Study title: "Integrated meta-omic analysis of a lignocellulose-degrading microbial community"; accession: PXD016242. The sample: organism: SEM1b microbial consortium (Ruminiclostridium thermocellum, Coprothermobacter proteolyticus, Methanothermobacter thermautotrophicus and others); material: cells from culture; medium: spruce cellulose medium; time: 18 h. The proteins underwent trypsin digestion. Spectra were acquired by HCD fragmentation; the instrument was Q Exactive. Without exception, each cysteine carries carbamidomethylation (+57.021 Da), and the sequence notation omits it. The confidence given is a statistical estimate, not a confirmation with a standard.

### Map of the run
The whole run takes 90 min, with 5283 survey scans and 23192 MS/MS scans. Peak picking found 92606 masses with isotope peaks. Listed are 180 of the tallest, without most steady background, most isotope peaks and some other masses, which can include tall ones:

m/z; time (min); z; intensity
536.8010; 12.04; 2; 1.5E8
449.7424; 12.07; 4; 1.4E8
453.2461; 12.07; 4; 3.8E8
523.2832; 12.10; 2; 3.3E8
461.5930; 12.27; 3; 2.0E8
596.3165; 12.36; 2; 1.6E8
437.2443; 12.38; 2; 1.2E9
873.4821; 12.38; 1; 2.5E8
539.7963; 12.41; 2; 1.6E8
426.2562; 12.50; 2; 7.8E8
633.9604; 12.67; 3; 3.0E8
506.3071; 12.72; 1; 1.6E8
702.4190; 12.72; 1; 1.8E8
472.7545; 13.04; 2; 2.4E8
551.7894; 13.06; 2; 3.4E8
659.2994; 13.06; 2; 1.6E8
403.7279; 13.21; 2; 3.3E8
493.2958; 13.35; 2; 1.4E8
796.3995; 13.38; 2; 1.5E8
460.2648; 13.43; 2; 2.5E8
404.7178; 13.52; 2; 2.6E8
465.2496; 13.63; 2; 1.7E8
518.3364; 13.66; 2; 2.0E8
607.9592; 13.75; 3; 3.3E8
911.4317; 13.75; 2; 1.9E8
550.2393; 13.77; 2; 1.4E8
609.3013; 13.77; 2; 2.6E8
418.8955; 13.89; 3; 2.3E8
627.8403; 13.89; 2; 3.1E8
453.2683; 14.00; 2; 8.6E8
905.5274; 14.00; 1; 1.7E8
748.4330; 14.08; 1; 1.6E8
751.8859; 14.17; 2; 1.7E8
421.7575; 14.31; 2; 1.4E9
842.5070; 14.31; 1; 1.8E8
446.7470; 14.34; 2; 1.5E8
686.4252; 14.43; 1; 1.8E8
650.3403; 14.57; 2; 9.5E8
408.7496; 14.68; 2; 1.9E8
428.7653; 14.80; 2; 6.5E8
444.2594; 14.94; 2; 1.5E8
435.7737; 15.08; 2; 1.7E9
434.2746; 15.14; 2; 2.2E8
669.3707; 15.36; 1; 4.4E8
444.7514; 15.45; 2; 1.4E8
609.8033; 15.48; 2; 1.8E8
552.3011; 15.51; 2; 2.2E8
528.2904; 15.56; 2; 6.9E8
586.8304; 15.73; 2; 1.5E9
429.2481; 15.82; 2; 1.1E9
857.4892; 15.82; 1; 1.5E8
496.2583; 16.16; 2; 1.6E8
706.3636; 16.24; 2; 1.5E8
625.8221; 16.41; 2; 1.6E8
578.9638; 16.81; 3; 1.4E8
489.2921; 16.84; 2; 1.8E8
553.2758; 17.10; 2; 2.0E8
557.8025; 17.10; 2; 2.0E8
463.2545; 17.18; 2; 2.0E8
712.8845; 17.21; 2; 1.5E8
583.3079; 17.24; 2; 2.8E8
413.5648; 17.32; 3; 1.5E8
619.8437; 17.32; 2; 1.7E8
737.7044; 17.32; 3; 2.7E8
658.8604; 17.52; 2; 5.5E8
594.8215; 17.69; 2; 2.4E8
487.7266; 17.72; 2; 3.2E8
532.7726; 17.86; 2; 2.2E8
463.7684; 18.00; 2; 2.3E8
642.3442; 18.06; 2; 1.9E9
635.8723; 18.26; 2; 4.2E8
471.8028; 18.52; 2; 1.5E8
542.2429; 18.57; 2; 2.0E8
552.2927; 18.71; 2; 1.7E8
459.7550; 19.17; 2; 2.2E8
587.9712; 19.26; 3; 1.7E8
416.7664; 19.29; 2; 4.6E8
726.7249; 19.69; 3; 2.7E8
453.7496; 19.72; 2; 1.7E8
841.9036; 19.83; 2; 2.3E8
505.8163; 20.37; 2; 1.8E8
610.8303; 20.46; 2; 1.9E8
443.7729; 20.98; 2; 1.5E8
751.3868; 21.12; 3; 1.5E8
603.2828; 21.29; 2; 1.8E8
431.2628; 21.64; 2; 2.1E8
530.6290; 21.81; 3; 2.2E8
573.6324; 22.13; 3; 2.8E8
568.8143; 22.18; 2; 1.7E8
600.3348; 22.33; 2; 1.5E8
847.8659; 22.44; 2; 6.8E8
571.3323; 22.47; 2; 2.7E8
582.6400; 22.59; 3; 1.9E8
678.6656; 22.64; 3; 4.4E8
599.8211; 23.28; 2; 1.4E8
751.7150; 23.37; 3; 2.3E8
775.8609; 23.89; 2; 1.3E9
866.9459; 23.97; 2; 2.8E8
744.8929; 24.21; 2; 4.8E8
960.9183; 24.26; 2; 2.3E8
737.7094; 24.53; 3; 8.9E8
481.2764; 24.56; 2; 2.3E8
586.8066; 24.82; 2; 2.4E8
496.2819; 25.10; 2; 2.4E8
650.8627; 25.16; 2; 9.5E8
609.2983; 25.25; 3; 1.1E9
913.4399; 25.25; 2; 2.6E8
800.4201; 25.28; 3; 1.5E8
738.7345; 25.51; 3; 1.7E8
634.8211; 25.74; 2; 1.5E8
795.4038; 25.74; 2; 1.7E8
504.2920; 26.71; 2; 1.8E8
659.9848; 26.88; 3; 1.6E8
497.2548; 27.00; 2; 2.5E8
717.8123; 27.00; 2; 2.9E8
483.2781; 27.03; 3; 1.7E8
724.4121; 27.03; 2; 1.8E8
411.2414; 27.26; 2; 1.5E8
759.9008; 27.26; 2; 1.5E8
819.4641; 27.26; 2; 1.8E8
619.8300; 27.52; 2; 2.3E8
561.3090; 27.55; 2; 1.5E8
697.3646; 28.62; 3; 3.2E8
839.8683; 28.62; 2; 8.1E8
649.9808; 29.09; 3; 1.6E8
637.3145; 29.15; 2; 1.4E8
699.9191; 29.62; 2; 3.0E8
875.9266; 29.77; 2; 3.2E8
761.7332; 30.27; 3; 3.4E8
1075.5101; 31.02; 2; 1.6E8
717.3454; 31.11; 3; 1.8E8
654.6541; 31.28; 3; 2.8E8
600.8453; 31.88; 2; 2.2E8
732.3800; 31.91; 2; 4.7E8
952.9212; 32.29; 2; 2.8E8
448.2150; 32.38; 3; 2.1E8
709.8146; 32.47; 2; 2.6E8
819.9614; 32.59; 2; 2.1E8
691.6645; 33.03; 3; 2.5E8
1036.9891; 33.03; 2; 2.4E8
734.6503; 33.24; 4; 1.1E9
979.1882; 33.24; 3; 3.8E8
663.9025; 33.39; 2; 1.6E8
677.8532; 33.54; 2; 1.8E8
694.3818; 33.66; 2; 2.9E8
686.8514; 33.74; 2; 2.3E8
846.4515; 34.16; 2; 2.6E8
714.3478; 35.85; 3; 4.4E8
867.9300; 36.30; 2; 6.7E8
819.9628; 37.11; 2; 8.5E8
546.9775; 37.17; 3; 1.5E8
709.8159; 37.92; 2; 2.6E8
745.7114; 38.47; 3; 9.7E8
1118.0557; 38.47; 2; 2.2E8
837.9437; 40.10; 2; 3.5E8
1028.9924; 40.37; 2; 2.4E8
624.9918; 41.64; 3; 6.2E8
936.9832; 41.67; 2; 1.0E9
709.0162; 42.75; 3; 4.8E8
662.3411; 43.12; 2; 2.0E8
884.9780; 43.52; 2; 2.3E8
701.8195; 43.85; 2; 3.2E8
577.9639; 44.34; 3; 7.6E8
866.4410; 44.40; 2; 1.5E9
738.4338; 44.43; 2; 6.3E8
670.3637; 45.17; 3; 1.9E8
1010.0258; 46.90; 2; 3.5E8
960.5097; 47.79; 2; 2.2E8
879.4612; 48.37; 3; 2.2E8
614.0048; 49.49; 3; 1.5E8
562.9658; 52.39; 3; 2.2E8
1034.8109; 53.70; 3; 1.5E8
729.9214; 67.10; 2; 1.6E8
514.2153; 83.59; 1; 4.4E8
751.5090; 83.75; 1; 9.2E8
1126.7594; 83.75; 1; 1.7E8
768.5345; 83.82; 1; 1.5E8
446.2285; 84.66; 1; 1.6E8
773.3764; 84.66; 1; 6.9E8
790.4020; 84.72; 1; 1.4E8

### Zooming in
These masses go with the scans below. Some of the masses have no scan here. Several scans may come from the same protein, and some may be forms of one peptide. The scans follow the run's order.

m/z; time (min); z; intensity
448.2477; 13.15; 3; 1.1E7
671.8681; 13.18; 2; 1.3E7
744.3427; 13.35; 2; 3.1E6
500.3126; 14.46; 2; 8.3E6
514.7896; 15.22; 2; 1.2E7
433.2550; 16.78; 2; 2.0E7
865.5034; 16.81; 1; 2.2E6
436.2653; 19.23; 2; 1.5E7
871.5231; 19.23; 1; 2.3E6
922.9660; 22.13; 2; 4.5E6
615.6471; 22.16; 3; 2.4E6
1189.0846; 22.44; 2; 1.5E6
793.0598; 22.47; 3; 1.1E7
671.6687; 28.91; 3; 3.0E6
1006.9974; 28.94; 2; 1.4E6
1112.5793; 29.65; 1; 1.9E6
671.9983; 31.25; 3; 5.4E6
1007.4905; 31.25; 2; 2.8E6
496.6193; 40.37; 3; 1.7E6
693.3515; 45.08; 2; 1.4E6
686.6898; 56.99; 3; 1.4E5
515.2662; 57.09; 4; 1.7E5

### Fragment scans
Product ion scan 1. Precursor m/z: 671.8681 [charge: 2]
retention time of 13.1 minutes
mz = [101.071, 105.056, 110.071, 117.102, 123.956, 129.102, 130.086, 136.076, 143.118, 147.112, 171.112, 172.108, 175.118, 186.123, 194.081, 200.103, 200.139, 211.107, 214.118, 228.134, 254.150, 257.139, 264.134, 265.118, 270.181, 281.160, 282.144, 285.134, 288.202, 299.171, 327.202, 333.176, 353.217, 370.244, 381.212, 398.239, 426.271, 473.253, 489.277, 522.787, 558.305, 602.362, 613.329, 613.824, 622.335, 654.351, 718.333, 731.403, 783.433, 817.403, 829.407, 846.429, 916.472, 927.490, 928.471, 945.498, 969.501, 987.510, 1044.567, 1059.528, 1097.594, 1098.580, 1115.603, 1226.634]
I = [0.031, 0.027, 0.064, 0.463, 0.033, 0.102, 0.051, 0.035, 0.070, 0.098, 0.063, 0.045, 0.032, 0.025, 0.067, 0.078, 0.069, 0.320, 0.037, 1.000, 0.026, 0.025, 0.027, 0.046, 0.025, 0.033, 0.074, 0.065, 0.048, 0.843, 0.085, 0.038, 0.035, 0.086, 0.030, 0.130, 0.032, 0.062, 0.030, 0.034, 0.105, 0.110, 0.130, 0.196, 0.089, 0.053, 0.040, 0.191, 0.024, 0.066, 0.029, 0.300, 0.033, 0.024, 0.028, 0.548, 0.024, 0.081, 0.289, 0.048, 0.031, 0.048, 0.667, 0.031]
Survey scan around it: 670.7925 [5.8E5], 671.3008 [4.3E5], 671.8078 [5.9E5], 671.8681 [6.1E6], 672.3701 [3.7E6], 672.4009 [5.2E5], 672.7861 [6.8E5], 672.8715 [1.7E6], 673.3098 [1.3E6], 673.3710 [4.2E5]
Fragment assignments:
m/z 147.112: y_1
m/z 333.176: y_3
m/z 489.277: y_4
m/z 602.362: y_5
m/z 731.403: y_6
m/z 846.429: y_7
m/z 945.498: y_8
m/z 473.253: y_8(2+)
m/z 1044.567: y_9
m/z 522.787: y_9(2+)
m/z 1115.603: y_10
m/z 558.305: y_10(2+)
m/z 622.335: y_11(2+)
m/z 228.134: b_2
m/z 299.171: b_3
m/z 398.239: b_4
m/z 129.102: y_1-H2O
m/z 130.086: y_1-NH3
m/z 829.407: y_7-NH3
m/z 927.490: y_8-H2O
m/z 928.471: y_8-NH3
m/z 1097.594: y_10-H2O
m/z 1098.580: y_10-NH3
m/z 1226.634: y_11-NH3
m/z 613.329: y_11-H2O(2+)
m/z 613.824: y_11-NH3(2+)
m/z 211.107: b_2-NH3
m/z 281.160: b_3-H2O
m/z 282.144: b_3-NH3
m/z 381.212: b_4-NH3
m/z 200.139: a_2
m/z 370.244: a_4
m/z 143.118: internal AV-CO
m/z 171.112: internal AV
m/z 172.108: internal QA-CO
m/z 200.103: internal QA
m/z 270.181: internal AVV
m/z 101.071: imm(Q)
Likeliest peptide: VQAVVDELRGEK (near certain, 99%)

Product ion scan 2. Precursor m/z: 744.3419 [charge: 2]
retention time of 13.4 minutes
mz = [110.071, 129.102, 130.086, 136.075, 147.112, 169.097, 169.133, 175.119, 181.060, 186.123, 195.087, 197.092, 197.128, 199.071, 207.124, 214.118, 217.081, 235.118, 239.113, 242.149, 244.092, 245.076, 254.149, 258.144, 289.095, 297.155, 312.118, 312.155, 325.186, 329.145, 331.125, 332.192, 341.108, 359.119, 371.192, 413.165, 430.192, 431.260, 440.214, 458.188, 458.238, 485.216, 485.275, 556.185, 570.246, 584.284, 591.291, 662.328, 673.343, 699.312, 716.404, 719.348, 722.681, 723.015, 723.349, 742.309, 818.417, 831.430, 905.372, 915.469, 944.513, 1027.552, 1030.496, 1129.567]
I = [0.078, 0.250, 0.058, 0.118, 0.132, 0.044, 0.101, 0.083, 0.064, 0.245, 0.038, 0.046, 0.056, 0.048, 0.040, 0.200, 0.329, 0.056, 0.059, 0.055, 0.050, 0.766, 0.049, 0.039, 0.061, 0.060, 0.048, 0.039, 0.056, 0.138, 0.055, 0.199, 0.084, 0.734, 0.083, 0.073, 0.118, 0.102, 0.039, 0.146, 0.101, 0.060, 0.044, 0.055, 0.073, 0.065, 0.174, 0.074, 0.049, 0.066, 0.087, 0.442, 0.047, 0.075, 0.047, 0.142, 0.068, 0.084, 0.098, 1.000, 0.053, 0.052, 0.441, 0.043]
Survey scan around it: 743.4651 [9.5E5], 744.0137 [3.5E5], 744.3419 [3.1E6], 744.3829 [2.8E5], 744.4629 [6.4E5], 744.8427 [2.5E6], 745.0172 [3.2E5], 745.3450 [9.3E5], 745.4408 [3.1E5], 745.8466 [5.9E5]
Fragment assignments:
m/z 147.112: y_1
m/z 332.192: y_3
m/z 431.260: y_4
m/z 591.291: y_5
m/z 662.328: y_6
m/z 719.348: y_7
m/z 818.417: y_8
m/z 915.469: y_9
m/z 458.238: y_9(2+)
m/z 1030.496: y_10
m/z 1129.567: y_11
m/z 245.076: b_2
m/z 359.119: b_3
m/z 458.188: b_4
m/z 129.102: y_1-H2O
m/z 130.086: y_1-NH3
m/z 258.144: y_2-NH3
m/z 341.108: b_3-H2O
m/z 556.185: b_5-NH3
m/z 217.081: a_2
m/z 331.125: a_3
m/z 430.192: a_4
m/z 169.133: internal PV-CO
m/z 186.123: internal NV-CO
m/z 197.128: internal PV
m/z 214.118: internal NV
m/z 244.092: internal EN
m/z 254.149: internal PVG
m/z 289.095: internal GAC
m/z 312.155: internal VDP
m/z 325.186: internal PVGA
m/z 329.145: internal NVD
m/z 485.216: internal PVGAC
m/z 584.284: internal PVGACV
Likeliest peptide: DENVDPVGACVGQK (near certain, 99%)

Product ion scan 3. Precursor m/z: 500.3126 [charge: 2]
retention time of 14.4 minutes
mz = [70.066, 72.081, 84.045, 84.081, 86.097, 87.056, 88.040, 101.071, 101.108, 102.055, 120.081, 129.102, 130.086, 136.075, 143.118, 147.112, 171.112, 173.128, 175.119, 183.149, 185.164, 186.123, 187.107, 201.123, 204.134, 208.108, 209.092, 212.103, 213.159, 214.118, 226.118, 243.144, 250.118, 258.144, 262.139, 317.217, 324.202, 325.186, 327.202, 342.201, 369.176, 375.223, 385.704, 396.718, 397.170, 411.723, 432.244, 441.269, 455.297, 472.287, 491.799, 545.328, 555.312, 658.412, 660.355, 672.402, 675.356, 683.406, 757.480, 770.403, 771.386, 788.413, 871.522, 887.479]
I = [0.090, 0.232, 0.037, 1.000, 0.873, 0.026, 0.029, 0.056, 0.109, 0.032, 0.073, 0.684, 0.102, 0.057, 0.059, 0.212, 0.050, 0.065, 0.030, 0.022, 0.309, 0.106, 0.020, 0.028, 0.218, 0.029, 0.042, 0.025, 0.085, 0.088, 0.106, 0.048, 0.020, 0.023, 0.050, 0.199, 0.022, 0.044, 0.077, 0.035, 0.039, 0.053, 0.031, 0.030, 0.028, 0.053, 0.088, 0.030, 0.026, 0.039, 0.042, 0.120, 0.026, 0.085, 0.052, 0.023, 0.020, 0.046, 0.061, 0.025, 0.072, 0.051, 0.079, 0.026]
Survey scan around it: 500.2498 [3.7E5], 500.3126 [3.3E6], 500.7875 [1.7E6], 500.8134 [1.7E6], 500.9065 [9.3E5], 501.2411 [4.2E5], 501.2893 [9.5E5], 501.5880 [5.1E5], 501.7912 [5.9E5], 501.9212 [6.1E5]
Fragment assignments:
m/z 147.112: y_1
m/z 204.134: y_2
m/z 317.217: y_3
m/z 432.244: y_4
m/z 545.328: y_5
m/z 658.412: y_6
m/z 757.480: y_7
m/z 871.522: y_8
m/z 243.144: b_2
m/z 455.297: b_4
m/z 683.406: b_6
m/z 129.102: y_1-H2O
m/z 130.086: y_1-NH3
m/z 186.123: y_2-H2O
m/z 187.107: y_2-NH3
m/z 226.118: b_2-NH3
m/z 324.202: b_3-H2O
m/z 325.186: b_3-NH3
m/z 101.108: a_1
m/z 491.799: parent-NH3(2+)
m/z 143.118: internal LG-CO
m/z 171.112: internal LG
m/z 185.164: internal VI-CO
m/z 213.159: internal VI
m/z 214.118: internal NV
m/z 327.202: internal NVI
m/z 342.201: internal IID
m/z 441.269: internal VIID
m/z 72.081: imm(V)
m/z 84.081: imm(K-NH3)
m/z 86.097: imm(L/I)
m/z 87.056: imm(N)
m/z 88.040: imm(D)
Likeliest peptide: KNVIIDLGK (near certain, 99%)

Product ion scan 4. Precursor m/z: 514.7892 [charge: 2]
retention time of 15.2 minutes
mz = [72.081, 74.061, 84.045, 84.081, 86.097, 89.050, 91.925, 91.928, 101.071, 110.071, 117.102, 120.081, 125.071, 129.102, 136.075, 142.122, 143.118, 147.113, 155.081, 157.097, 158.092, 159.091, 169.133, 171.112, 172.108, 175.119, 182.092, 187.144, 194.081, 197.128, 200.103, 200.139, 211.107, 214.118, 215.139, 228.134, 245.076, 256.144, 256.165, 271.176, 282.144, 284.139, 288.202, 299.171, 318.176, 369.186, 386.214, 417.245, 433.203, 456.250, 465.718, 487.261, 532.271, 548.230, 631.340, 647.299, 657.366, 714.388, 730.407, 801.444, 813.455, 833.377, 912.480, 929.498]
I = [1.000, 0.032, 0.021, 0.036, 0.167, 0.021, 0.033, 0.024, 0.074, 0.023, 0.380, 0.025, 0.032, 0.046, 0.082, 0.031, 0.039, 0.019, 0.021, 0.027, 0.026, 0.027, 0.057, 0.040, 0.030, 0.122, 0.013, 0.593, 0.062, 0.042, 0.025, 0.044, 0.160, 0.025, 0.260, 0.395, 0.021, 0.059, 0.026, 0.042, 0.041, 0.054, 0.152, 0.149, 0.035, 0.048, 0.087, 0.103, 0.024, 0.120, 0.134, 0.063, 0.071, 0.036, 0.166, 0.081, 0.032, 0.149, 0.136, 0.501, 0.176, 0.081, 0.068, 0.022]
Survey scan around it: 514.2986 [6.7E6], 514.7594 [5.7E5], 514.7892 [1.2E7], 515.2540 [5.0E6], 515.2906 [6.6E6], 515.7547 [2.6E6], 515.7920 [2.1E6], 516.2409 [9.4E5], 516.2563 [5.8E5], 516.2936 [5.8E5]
Relative to scan 1, this peptide measures about 314.16 Da lighter. Shared peaks include that scan's b_2 and b_3. Shifted by that mass: that scan's y_4 to 175.119 (y_1 here), y_5 to 288.202 (y_2 here), y_6 to 417.245 (y_3 here), y_7 to 532.271 (y_4 here), y_8 to 631.340 (y_5 here).
Fragment assignments:
m/z 175.119: y_1
m/z 288.202: y_2
m/z 417.245: y_3
m/z 532.271: y_4
m/z 631.340: y_5
m/z 730.407: y_6
m/z 801.444: y_7
m/z 929.498: y_8
m/z 228.134: b_2
m/z 299.171: b_3
m/z 158.092: y_1-NH3
m/z 912.480: y_8-NH3
m/z 456.250: y_8-H2O(2+)
m/z 211.107: b_2-NH3
m/z 282.144: b_3-NH3
m/z 200.139: a_2
m/z 271.176: a_3
m/z 143.118: internal AV-CO
m/z 171.112: internal AV
m/z 172.108: internal QA-CO
m/z 200.103: internal QA
m/z 245.076: internal DE
m/z 72.081: imm(V)
m/z 84.045: imm(E-H2O)
m/z 86.097: imm(L/I)
m/z 101.071: imm(Q)
Likeliest peptide: VQAVVDELR (near certain, 99%)
Further peaks fit a co-eluting peptide: VPWVDDNGK, charge 2, m/z 515.25; its peaks: y_1 147.113, b_2 197.128, y_3 318.176, y_4 433.203, y_5 548.230, y_6 647.299, y_7 833.377

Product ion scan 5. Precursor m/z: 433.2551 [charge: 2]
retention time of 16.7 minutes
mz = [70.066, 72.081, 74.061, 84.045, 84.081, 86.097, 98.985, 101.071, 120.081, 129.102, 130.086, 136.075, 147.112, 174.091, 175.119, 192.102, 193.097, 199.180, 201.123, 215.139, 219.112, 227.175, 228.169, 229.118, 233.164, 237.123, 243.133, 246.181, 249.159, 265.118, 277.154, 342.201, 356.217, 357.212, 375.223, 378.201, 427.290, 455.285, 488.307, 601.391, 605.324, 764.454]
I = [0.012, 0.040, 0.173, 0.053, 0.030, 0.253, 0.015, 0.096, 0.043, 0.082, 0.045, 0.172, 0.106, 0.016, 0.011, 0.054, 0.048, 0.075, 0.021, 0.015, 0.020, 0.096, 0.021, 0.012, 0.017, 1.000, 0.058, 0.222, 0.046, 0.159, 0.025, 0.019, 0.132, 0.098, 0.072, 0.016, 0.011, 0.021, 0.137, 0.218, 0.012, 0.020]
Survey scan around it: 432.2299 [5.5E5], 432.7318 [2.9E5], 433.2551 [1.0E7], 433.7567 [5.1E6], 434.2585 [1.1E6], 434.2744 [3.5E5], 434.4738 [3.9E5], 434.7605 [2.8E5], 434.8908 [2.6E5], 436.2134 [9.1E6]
Fragment assignments:
m/z 147.112: y_1
m/z 246.181: y_2
m/z 375.223: y_3
m/z 488.307: y_4
m/z 601.391: y_5
m/z 764.454: y_6
m/z 265.118: b_2
m/z 378.201: b_3
m/z 129.102: y_1-H2O
m/z 130.086: y_1-NH3
m/z 228.169: y_2-H2O
m/z 357.212: y_3-H2O
m/z 74.061: a_1
m/z 237.123: a_2
m/z 199.180: internal II-CO
m/z 201.123: internal EV-CO
m/z 215.139: internal IE-CO
m/z 227.175: internal II
m/z 229.118: internal EV
m/z 243.133: internal IE
m/z 249.159: internal YI-CO
m/z 277.154: internal YI
m/z 342.201: internal IEV
m/z 356.217: internal IIE
m/z 455.285: internal IIEV
m/z 72.081: imm(V)
m/z 84.045: imm(E-H2O)
m/z 84.081: imm(K-NH3)
m/z 86.097: imm(L/I)
m/z 136.075: imm(Y)
Likeliest peptide: TYIIEVK (near certain, 99%)

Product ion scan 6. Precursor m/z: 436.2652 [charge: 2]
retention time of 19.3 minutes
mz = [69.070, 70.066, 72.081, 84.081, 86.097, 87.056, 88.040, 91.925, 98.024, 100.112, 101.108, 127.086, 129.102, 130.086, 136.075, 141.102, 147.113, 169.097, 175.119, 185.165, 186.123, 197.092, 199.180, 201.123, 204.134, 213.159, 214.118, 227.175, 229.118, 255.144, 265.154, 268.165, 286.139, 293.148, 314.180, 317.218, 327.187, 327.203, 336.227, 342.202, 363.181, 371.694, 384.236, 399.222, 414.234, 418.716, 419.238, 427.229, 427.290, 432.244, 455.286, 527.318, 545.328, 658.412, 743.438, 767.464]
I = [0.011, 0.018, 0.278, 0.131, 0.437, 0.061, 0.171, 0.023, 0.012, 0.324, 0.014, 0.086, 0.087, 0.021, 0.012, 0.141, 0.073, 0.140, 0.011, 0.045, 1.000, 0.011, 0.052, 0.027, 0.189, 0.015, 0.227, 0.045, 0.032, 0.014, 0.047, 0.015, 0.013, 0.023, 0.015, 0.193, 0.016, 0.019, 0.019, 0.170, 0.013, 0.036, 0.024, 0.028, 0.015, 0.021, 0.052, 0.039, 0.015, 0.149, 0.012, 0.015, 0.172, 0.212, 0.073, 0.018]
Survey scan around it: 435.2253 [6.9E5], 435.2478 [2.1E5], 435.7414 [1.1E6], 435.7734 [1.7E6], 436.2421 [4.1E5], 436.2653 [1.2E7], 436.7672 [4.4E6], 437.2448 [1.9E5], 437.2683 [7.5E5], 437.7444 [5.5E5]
Against scan 3, this peptide measures about 128.09 Da lighter. Shared peaks include that scan's y_1, y_2, y_3, y_4, y_5 and y_6. Shifted by that mass: scan 3's b_4 to 327.203 (b_3 here).
Fragment assignments:
m/z 147.113: y_1
m/z 204.134: y_2
m/z 317.218: y_3
m/z 432.244: y_4
m/z 545.328: y_5
m/z 658.412: y_6
m/z 214.118: b_2
m/z 327.203: b_3
m/z 129.102: y_1-H2O
m/z 130.086: y_1-NH3
m/z 414.234: y_4-H2O
m/z 527.318: y_5-H2O
m/z 197.092: b_2-NH3
m/z 87.056: a_1
m/z 186.123: a_2
m/z 185.165: internal VI-CO
m/z 199.180: internal II-CO
m/z 201.123: internal ID-CO
m/z 213.159: internal VI
m/z 227.175: internal II
m/z 229.118: internal ID
m/z 286.139: internal DLG
m/z 342.202: internal IID
m/z 399.222: internal IDLG
m/z 455.286: internal IIDL
m/z 72.081: imm(V)
m/z 84.081: imm(K-NH3)
m/z 86.097: imm(L/I)
m/z 88.040: imm(D)
m/z 101.108: imm(K)
Likeliest peptide: NVIIDLGK (near certain, 99%)

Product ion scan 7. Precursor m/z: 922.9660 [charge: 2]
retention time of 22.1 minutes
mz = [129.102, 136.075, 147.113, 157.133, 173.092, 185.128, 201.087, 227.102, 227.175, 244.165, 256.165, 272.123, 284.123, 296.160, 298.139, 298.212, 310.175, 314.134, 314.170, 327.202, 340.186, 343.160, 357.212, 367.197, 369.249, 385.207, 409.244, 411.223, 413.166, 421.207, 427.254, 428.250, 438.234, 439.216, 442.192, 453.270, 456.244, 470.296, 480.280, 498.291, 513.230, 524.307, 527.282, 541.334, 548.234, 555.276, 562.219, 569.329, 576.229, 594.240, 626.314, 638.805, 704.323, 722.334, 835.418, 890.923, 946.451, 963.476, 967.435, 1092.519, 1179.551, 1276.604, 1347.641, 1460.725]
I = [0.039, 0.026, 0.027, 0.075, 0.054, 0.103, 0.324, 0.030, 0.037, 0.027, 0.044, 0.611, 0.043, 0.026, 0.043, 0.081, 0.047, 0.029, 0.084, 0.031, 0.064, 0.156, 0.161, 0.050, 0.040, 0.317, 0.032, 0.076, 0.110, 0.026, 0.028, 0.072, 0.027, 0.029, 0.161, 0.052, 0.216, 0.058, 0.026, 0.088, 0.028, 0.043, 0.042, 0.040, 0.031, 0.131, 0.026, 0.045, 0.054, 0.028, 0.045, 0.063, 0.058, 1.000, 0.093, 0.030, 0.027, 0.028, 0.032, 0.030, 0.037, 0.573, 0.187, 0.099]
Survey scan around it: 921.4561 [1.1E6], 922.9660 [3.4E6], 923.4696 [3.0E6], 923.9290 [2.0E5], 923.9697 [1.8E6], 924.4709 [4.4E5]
Fragment assignments:
m/z 147.113: y_1
m/z 310.175: y_2
m/z 439.216: y_3
m/z 722.334: y_6
m/z 835.418: y_7
m/z 963.476: y_8
m/z 1092.519: y_9
m/z 1179.551: y_10
m/z 1276.604: y_11
m/z 638.805: y_11(2+)
m/z 1347.641: y_12
m/z 1460.725: y_13
m/z 201.087: b_2
m/z 272.123: b_3
m/z 385.207: b_4
m/z 498.291: b_5
m/z 569.329: b_6
m/z 129.102: y_1-H2O
m/z 421.207: y_3-H2O
m/z 704.323: y_6-H2O
m/z 946.451: y_8-NH3
m/z 367.197: b_4-H2O
m/z 480.280: b_5-H2O
m/z 173.092: a_2
m/z 357.212: a_4
m/z 470.296: a_5
m/z 541.334: a_6
m/z 157.133: internal AI-CO
m/z 185.128: internal AI
m/z 227.175: internal IL
m/z 284.123: internal PGE
m/z 296.160: internal EAI-H2O
m/z 298.212: internal AIL
m/z 314.134: internal PSE
m/z 314.170: internal EAI
m/z 369.249: internal AILA
m/z 413.166: internal PGEE
m/z 427.254: internal EAIL
m/z 442.192: internal PSEQ
m/z 555.276: internal PSEQI
m/z 576.229: internal PGEEY
m/z 136.075: imm(Y)
Likeliest peptide: AEAILAPSEQIPGEEYK (near certain, 99%)

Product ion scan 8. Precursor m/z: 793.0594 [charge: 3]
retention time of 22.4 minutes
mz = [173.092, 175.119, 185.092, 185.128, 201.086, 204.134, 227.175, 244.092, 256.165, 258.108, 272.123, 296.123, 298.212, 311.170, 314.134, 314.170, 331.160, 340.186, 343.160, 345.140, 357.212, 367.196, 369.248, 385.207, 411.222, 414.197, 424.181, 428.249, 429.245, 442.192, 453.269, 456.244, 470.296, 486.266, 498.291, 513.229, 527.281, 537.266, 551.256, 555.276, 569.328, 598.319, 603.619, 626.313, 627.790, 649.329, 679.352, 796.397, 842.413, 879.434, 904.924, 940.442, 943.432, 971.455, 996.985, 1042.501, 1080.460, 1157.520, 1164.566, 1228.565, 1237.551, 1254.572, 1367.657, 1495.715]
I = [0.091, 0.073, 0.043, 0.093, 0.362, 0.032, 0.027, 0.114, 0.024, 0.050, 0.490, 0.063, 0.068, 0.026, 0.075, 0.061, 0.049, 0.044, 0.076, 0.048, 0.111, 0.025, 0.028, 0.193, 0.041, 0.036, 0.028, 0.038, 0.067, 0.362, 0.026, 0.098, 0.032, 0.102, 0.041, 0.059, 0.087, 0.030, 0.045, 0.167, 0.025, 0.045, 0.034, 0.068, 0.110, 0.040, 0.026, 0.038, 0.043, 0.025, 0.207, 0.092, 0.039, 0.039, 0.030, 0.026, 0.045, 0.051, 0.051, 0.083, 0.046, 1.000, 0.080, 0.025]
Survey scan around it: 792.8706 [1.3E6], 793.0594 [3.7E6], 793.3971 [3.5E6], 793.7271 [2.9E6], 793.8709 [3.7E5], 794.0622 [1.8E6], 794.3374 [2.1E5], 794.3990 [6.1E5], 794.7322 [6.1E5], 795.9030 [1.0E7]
Relative to scan 7, the neutral mass is about 532.24 Da heavier. Shared peaks include that scan's b_2, b_3, b_4, b_5 and b_6. Moved by the same mass: scan 7's y_1 to 679.352 (y_5 here), y_2 to 842.413 (y_6 here), y_3 to 971.455 (y_7 here), y_6 to 1254.572 (y_10 here), y_7 to 1367.657 (y_11 here).
Fragment assignments:
m/z 175.119: y_1
m/z 551.256: y_4
m/z 679.352: y_5
m/z 842.413: y_6
m/z 971.455: y_7
m/z 1157.520: y_9
m/z 1254.572: y_10
m/z 627.790: y_10(2+)
m/z 1367.657: y_11
m/z 1495.715: y_12
m/z 904.924: y_15(2+)
m/z 940.442: y_16(2+)
m/z 996.985: y_17(2+)
m/z 201.086: b_2
m/z 272.123: b_3
m/z 385.207: b_4
m/z 498.291: b_5
m/z 569.328: b_6
m/z 1237.551: y_10-NH3
m/z 367.196: b_4-H2O
m/z 173.092: a_2
m/z 357.212: a_4
m/z 470.296: a_5
m/z 185.092: internal PS
m/z 185.128: internal AI
m/z 227.175: internal IL
m/z 258.108: internal EQ
m/z 296.123: internal PSE-H2O
m/z 298.212: internal AIL
m/z 314.134: internal PSE
m/z 314.170: internal EAI
m/z 345.140: internal SEQ
m/z 369.248: internal AILA
m/z 442.192: internal PSEQ
m/z 555.276: internal PSEQI
Likeliest peptide: AEAILAPSEQIPGEEYKFNDR (near certain, 99%)
Further peaks fit a co-eluting peptide: GDAIGEVM(ox)FYGPGAGK, charge 2, m/z 792.87; its peaks: y_2 204.134, b_3 244.092, b_5 414.197, y_5 429.245, y_6 486.266, y_7 649.329, y_8 796.397, y_9 943.432, y_10 1042.501, y_12 1228.565

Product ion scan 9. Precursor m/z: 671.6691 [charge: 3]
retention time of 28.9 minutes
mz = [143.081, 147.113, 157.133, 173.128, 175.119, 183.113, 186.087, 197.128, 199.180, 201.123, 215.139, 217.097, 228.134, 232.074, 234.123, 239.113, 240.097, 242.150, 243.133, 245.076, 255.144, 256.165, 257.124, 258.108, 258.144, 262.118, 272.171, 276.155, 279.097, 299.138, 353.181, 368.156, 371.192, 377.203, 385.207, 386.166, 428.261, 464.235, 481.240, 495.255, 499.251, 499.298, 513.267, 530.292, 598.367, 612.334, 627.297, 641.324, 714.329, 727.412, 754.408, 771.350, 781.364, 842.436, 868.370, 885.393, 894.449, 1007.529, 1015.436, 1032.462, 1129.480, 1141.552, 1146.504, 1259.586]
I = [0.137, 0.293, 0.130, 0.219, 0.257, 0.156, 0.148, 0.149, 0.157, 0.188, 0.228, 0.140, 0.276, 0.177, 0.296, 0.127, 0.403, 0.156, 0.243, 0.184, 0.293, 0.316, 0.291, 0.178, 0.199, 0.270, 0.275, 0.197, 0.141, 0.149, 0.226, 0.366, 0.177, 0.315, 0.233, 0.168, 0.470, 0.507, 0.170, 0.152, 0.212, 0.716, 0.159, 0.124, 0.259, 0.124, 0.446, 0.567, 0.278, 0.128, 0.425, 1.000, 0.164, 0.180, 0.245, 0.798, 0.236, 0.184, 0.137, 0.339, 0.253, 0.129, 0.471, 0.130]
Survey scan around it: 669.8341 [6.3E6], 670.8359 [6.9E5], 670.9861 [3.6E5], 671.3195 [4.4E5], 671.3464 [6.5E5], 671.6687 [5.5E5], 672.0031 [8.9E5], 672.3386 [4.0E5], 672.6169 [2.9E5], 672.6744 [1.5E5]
Fragment assignments:
m/z 147.113: y_1
m/z 276.155: y_2
m/z 377.203: y_3
m/z 464.235: y_4
m/z 627.297: y_5
m/z 714.329: y_6
m/z 771.350: y_7
m/z 885.393: y_8
m/z 1032.462: y_9
m/z 1146.504: y_10
m/z 1259.586: y_11
m/z 143.081: b_2
m/z 256.165: b_3
m/z 385.207: b_4
m/z 513.267: b_5
m/z 641.324: b_6
m/z 754.408: b_7
m/z 258.144: y_2-H2O
m/z 868.370: y_8-NH3
m/z 1015.436: y_9-NH3
m/z 1129.480: y_10-NH3
m/z 495.255: b_5-H2O
m/z 215.139: internal IE-CO
m/z 228.134: internal LN
m/z 234.123: internal NF-CO
m/z 240.097: internal EQ-H2O
m/z 242.150: internal QL
m/z 243.133: internal IE
m/z 257.124: internal QQ
m/z 258.108: internal EQ
m/z 262.118: internal NF
m/z 353.181: internal IEQ-H2O
m/z 368.156: internal EQQ-H2O
m/z 371.192: internal IEQ
m/z 386.166: internal EQQ
m/z 499.251: internal IEQQ
Likeliest peptide: AAIEQQLLNFNGSYSTEK (near certain, 99%)
Further peaks fit a co-eluting peptide: ACLLGHEILYDEVAGVPR, charge 3, m/z 671.35; its peaks: y_1 175.119, b_2 232.074, y_2 272.171, y_4 428.261, y_5 499.298, y_6 598.367, y_7 727.412, b_7 781.364, y_8 842.436, b_8 894.449, b_9 1007.529

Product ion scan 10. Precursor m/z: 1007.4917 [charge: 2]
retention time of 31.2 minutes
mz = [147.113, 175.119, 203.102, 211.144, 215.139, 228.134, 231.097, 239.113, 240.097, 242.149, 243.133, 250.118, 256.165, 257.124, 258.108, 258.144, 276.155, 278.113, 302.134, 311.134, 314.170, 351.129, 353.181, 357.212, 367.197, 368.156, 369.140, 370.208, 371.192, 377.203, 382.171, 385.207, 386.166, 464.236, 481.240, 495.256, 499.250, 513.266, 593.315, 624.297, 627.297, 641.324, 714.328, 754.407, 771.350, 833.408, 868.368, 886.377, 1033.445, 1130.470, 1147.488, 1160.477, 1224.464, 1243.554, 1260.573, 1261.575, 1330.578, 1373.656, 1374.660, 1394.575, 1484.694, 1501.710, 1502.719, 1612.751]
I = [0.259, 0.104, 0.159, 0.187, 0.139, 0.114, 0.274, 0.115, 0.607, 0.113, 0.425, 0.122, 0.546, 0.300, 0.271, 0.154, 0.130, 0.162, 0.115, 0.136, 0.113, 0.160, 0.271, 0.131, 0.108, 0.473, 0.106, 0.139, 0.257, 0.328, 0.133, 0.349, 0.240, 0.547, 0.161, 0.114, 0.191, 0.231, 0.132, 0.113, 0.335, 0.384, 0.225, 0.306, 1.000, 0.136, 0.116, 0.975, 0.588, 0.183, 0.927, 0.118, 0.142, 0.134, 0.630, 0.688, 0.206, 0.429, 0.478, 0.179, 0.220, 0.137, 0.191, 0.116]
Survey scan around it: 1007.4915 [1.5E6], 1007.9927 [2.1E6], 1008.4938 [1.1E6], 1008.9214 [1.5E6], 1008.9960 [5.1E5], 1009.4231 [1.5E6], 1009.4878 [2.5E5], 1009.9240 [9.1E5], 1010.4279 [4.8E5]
Compared with scan 9, the neutral mass is about 0.98 Da heavier. Recurring here: scan 9's b_7, y_1, y_2, y_3, y_4, y_5, y_6 and y_7. Shifted by that mass: that scan's y_8 to 886.377, y_9 to 1033.445, y_10 to 1147.488, y_11 to 1260.573.
Fragment assignments:
m/z 147.113: y_1
m/z 276.155: y_2
m/z 377.203: y_3
m/z 464.236: y_4
m/z 627.297: y_5
m/z 714.328: y_6
m/z 771.350: y_7
m/z 886.377: y_8
m/z 1033.445: y_9
m/z 1147.488: y_10
m/z 1260.573: y_11
m/z 1373.656: y_12
m/z 1501.710: y_13
m/z 256.165: b_3
m/z 385.207: b_4
m/z 513.266: b_5
m/z 641.324: b_6
m/z 754.407: b_7
m/z 258.144: y_2-H2O
m/z 868.368: y_8-H2O
m/z 1130.470: y_10-NH3
m/z 1243.554: y_11-NH3
m/z 1484.694: y_13-NH3
m/z 1612.751: y_14-NH3
m/z 367.197: b_4-H2O
m/z 495.256: b_5-H2O
m/z 624.297: b_6-NH3
m/z 357.212: a_4
m/z 203.102: internal TE-CO
m/z 215.139: internal IE-CO
m/z 228.134: internal LN
m/z 231.097: internal TE
m/z 240.097: internal EQ-H2O
m/z 242.149: internal QL
m/z 243.133: internal IE
m/z 257.124: internal QQ
m/z 258.108: internal EQ
m/z 314.170: internal AIE
m/z 353.181: internal IEQ-H2O
m/z 368.156: internal EQQ-H2O
m/z 370.208: internal QQL
m/z 371.192: internal IEQ
m/z 386.166: internal EQQ
m/z 499.250: internal IEQQ
m/z 1261.575: y_11 13C
m/z 1374.660: y_12 13C
m/z 1502.719: y_13 13C
Likeliest peptide: AAIEQQLLNFN(deam)GSYSTEK (near certain, 99%)

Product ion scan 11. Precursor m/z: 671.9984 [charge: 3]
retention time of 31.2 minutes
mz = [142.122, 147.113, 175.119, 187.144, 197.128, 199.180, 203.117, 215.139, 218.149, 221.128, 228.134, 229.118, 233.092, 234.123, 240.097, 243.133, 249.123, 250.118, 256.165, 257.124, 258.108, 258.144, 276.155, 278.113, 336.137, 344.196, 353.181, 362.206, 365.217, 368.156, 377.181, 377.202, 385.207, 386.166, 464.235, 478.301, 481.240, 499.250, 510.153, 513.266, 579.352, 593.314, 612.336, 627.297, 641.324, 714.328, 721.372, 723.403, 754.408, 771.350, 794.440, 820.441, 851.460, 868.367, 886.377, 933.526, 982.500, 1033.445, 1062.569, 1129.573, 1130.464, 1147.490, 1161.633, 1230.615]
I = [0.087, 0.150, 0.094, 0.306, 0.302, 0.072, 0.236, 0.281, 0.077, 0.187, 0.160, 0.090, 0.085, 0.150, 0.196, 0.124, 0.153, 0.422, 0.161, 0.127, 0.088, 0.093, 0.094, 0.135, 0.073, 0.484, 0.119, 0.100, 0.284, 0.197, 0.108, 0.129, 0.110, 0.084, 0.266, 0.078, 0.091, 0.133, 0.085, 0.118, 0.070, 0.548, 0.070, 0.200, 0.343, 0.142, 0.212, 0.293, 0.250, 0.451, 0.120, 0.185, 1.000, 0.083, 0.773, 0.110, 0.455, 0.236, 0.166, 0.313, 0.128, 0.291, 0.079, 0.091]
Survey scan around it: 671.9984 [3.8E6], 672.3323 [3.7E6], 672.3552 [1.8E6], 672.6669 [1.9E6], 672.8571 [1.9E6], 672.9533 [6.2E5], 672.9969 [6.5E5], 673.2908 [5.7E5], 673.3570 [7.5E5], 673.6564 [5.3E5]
The same neutral mass as scan 10, at another charge and at about the same time. Shared peaks include that scan's y_3, y_4, y_5, y_6, y_7, y_8, y_9 and y_10.
Fragment assignments:
m/z 147.113: y_1
m/z 276.155: y_2
m/z 377.202: y_3
m/z 464.235: y_4
m/z 627.297: y_5
m/z 714.328: y_6
m/z 771.350: y_7
m/z 886.377: y_8
m/z 1033.445: y_9
m/z 1147.490: y_10
m/z 256.165: b_3
m/z 385.207: b_4
m/z 513.266: b_5
m/z 641.324: b_6
m/z 754.408: b_7
m/z 258.144: y_2-H2O
m/z 868.367: y_8-H2O
m/z 1130.464: y_10-NH3
m/z 368.156: internal EQQ-H2O
m/z 386.166: internal EQQ
m/z 499.250: internal IEQQ
Likeliest peptide: AAIEQQLLNFN(deam)GSYSTEK (near certain, 99%)

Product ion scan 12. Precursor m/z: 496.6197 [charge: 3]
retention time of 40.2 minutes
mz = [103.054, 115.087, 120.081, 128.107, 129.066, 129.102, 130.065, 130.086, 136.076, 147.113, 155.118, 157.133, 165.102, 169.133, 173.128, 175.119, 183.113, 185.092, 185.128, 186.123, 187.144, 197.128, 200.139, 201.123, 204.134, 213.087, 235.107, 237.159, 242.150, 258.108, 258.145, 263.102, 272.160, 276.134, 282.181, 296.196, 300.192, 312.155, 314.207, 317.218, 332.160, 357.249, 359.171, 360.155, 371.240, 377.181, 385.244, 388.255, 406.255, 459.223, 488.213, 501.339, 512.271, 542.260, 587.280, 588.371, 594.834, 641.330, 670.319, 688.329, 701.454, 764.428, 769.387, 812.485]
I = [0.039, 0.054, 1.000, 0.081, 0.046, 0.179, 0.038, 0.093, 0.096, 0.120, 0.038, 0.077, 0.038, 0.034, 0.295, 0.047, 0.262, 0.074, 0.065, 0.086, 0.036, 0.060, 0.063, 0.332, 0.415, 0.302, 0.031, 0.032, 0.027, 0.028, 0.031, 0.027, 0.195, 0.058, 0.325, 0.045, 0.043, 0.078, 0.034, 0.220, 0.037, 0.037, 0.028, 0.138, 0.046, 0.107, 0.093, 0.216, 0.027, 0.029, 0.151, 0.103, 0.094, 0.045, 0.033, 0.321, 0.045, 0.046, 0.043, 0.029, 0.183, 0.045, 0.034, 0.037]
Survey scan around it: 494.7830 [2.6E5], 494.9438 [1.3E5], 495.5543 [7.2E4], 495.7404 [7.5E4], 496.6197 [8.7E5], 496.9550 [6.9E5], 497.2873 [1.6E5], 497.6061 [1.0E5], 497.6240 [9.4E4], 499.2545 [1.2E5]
Fragment assignments:
m/z 147.113: y_1
m/z 204.134: y_2
m/z 317.218: y_3
m/z 388.255: y_4
m/z 501.339: y_5
m/z 588.371: y_6
m/z 701.454: y_7
m/z 594.834: y_11(2+)
m/z 201.123: b_2
m/z 300.192: b_3
m/z 512.271: b_5
m/z 129.102: y_1-H2O
m/z 130.086: y_1-NH3
m/z 186.123: y_2-H2O
m/z 812.485: y_8-NH3
m/z 406.255: y_8-H2O(2+)
m/z 183.113: b_2-H2O
m/z 282.181: b_3-H2O
m/z 641.330: b_6-H2O
m/z 769.387: b_7-H2O
m/z 173.128: a_2
m/z 157.133: internal LA-CO
m/z 169.133: internal VP-CO
m/z 185.092: internal PD-CO
m/z 185.128: internal LA
m/z 197.128: internal VP
m/z 213.087: internal PD
m/z 235.107: internal DF-CO
m/z 242.150: internal QL
m/z 263.102: internal DF
m/z 272.160: internal SLA
m/z 276.134: internal FQ
m/z 296.196: internal LSL-H2O
m/z 312.155: internal VPD
m/z 314.207: internal LSL
m/z 360.155: internal PDF
m/z 385.244: internal LSLA
m/z 459.223: internal VPDF
m/z 488.213: internal PDFQ
m/z 688.329: internal PDFQLS
m/z 120.081: imm(F)
Likeliest peptide: VTVPDFQLSLAIGK (near certain, 99%)

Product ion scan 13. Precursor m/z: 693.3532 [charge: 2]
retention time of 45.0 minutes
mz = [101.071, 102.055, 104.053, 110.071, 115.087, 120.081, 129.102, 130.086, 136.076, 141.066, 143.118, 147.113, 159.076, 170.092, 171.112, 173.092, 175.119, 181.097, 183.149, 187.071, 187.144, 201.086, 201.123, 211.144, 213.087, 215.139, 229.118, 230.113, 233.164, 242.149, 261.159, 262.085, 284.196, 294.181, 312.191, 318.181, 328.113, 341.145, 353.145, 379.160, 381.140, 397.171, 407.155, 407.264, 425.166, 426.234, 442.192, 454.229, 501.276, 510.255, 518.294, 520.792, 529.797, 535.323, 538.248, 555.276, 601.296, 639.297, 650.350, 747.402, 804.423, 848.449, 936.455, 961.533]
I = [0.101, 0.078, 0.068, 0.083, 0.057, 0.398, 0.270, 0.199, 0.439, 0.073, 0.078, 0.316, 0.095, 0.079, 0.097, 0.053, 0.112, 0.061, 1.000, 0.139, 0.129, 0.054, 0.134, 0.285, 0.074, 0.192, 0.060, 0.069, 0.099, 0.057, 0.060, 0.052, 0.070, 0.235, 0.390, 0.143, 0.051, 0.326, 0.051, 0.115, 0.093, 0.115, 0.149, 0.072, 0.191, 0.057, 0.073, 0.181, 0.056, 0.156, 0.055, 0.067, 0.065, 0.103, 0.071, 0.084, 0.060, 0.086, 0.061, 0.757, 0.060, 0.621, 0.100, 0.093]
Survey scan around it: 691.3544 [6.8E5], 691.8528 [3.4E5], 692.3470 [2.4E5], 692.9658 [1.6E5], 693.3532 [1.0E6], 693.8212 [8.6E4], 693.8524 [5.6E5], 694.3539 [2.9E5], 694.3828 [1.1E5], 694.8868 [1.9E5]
Fragment assignments:
m/z 147.113: y_1
m/z 294.181: y_2
m/z 407.264: y_3
m/z 535.323: y_4
m/z 650.350: y_5
m/z 747.402: y_6
m/z 848.449: y_7
m/z 961.533: y_8
m/z 529.797: y_9(2+)
m/z 328.113: b_3
m/z 425.166: b_4
m/z 538.248: b_5
m/z 639.297: b_6
m/z 129.102: y_1-H2O
m/z 130.086: y_1-NH3
m/z 518.294: y_4-NH3
m/z 520.792: y_9-H2O(2+)
m/z 407.155: b_4-H2O
m/z 397.171: a_4
m/z 510.255: a_5
m/z 312.191: internal TPI
m/z 341.145: internal PDQ
m/z 442.192: internal TPDQ
m/z 454.229: internal PDQL
m/z 601.296: internal PDQLF
m/z 101.071: imm(Q)
m/z 120.081: imm(F)
Likeliest peptide: (pyro)-QDTPITPDQLFK (near certain, 99%)

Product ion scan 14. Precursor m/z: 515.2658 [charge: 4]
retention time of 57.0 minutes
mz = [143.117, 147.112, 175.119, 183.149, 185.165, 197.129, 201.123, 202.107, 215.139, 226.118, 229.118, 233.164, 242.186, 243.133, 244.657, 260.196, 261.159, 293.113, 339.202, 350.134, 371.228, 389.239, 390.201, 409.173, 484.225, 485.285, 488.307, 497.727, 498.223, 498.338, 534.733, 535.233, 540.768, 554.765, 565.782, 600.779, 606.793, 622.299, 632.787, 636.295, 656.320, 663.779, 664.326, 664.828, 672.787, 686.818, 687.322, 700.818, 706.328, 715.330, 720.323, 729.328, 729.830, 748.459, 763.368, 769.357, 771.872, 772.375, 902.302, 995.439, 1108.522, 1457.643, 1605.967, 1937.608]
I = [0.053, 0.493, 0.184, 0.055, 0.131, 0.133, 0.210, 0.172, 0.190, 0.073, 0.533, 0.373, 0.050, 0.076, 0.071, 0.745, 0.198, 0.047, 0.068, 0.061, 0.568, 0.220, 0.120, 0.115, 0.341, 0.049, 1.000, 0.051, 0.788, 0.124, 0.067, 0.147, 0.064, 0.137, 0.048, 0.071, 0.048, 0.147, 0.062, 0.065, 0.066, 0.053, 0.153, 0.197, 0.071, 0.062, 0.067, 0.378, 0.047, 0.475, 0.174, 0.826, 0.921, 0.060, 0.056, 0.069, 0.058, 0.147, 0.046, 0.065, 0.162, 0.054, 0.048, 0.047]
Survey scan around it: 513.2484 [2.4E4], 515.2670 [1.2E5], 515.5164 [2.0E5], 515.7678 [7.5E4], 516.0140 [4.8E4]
Fragment assignments:
m/z 147.112: y_1
m/z 260.196: y_2
m/z 389.239: y_3
m/z 488.307: y_4
m/z 244.657: y_4(2+)
m/z 261.159: b_2
m/z 390.201: b_3
m/z 769.357: b_6
m/z 995.439: b_8
m/z 1108.522: b_9
m/z 242.186: y_2-H2O
m/z 371.228: y_3-H2O
m/z 233.164: a_2
m/z 350.134: internal YEG
Likeliest peptide: LFELEVPEIYEGIVEIK with a potassium ion in place of a proton (+37.956 Da) (unlocalised) (very likely, 90%)

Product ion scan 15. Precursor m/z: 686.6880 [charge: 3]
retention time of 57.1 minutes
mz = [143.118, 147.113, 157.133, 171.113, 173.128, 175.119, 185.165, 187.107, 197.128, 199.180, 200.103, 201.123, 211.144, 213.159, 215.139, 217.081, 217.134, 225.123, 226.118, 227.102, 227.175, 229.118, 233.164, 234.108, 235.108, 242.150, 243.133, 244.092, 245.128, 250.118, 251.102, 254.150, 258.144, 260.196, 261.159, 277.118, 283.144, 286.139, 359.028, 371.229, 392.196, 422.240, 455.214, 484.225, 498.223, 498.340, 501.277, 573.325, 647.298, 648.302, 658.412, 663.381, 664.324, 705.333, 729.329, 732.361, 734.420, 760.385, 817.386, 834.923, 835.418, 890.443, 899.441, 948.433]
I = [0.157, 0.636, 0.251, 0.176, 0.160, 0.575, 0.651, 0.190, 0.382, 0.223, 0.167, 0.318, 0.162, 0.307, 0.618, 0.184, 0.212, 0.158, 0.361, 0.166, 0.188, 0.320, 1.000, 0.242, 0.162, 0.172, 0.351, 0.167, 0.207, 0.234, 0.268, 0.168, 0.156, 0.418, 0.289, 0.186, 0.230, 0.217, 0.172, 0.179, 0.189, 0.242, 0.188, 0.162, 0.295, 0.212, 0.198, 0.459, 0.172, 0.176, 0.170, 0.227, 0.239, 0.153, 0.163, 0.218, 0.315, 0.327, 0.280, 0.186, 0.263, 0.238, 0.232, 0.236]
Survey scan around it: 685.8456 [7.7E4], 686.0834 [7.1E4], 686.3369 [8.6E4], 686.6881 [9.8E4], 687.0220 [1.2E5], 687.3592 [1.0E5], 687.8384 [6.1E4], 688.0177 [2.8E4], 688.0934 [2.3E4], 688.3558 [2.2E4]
Fragment assignments: nothing assigned
Likeliest peptide: no confident match

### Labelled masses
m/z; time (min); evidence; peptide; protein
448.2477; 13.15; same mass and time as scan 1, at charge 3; VQAVVDELRGEK; nusA
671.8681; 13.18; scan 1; VQAVVDELRGEK; nusA
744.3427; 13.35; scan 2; DENVDPVGACVGQK; nusA
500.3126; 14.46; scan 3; KNVIIDLGK; nusA
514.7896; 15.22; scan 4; VQAVVDELR; nusA
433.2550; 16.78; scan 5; TYIIEVK; nusA
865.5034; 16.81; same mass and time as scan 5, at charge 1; TYIIEVK; nusA
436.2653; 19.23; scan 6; NVIIDLGK; nusA
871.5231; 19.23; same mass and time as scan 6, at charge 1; NVIIDLGK; nusA
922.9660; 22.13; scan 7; AEAILAPSEQIPGEEYK; nusA
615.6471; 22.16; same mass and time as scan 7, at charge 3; AEAILAPSEQIPGEEYK; nusA
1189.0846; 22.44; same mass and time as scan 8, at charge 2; AEAILAPSEQIPGEEYKFNDR; nusA
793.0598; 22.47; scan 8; AEAILAPSEQIPGEEYKFNDR; nusA
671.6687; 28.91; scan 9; AAIEQQLLNFNGSYSTEK; nusA
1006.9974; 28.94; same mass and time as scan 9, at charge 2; AAIEQQLLNFNGSYSTEK; nusA
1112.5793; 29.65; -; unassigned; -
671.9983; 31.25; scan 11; AAIEQQLLNFN(deam)GSYSTEK; nusA
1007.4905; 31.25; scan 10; AAIEQQLLNFN(deam)GSYSTEK; nusA
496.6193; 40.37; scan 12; VTVPDFQLSLAIGK; nusA
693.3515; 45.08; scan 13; (pyro)-QDTPITPDQLFK; nusA
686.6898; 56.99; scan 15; unassigned; -
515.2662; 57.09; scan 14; LFELEVPEIYEGIVEIK, carrying a potassium ion in place of a proton (+37.956 Da) at an undetermined site; nusA

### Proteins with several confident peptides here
- Scans 1, 2, 3, 4, 5, 6, 7, 8, 9, 10, 11, 12, 13 and 14: 12 peptides of Transcription termination/antitermination protein NusA (nusA, A3DE47, Acetivibrio thermocellus). These scans cover residues 148-177, 180-186, 207-223, 241-254, 258-269, 306-319 and 345-374 of its 404 residues.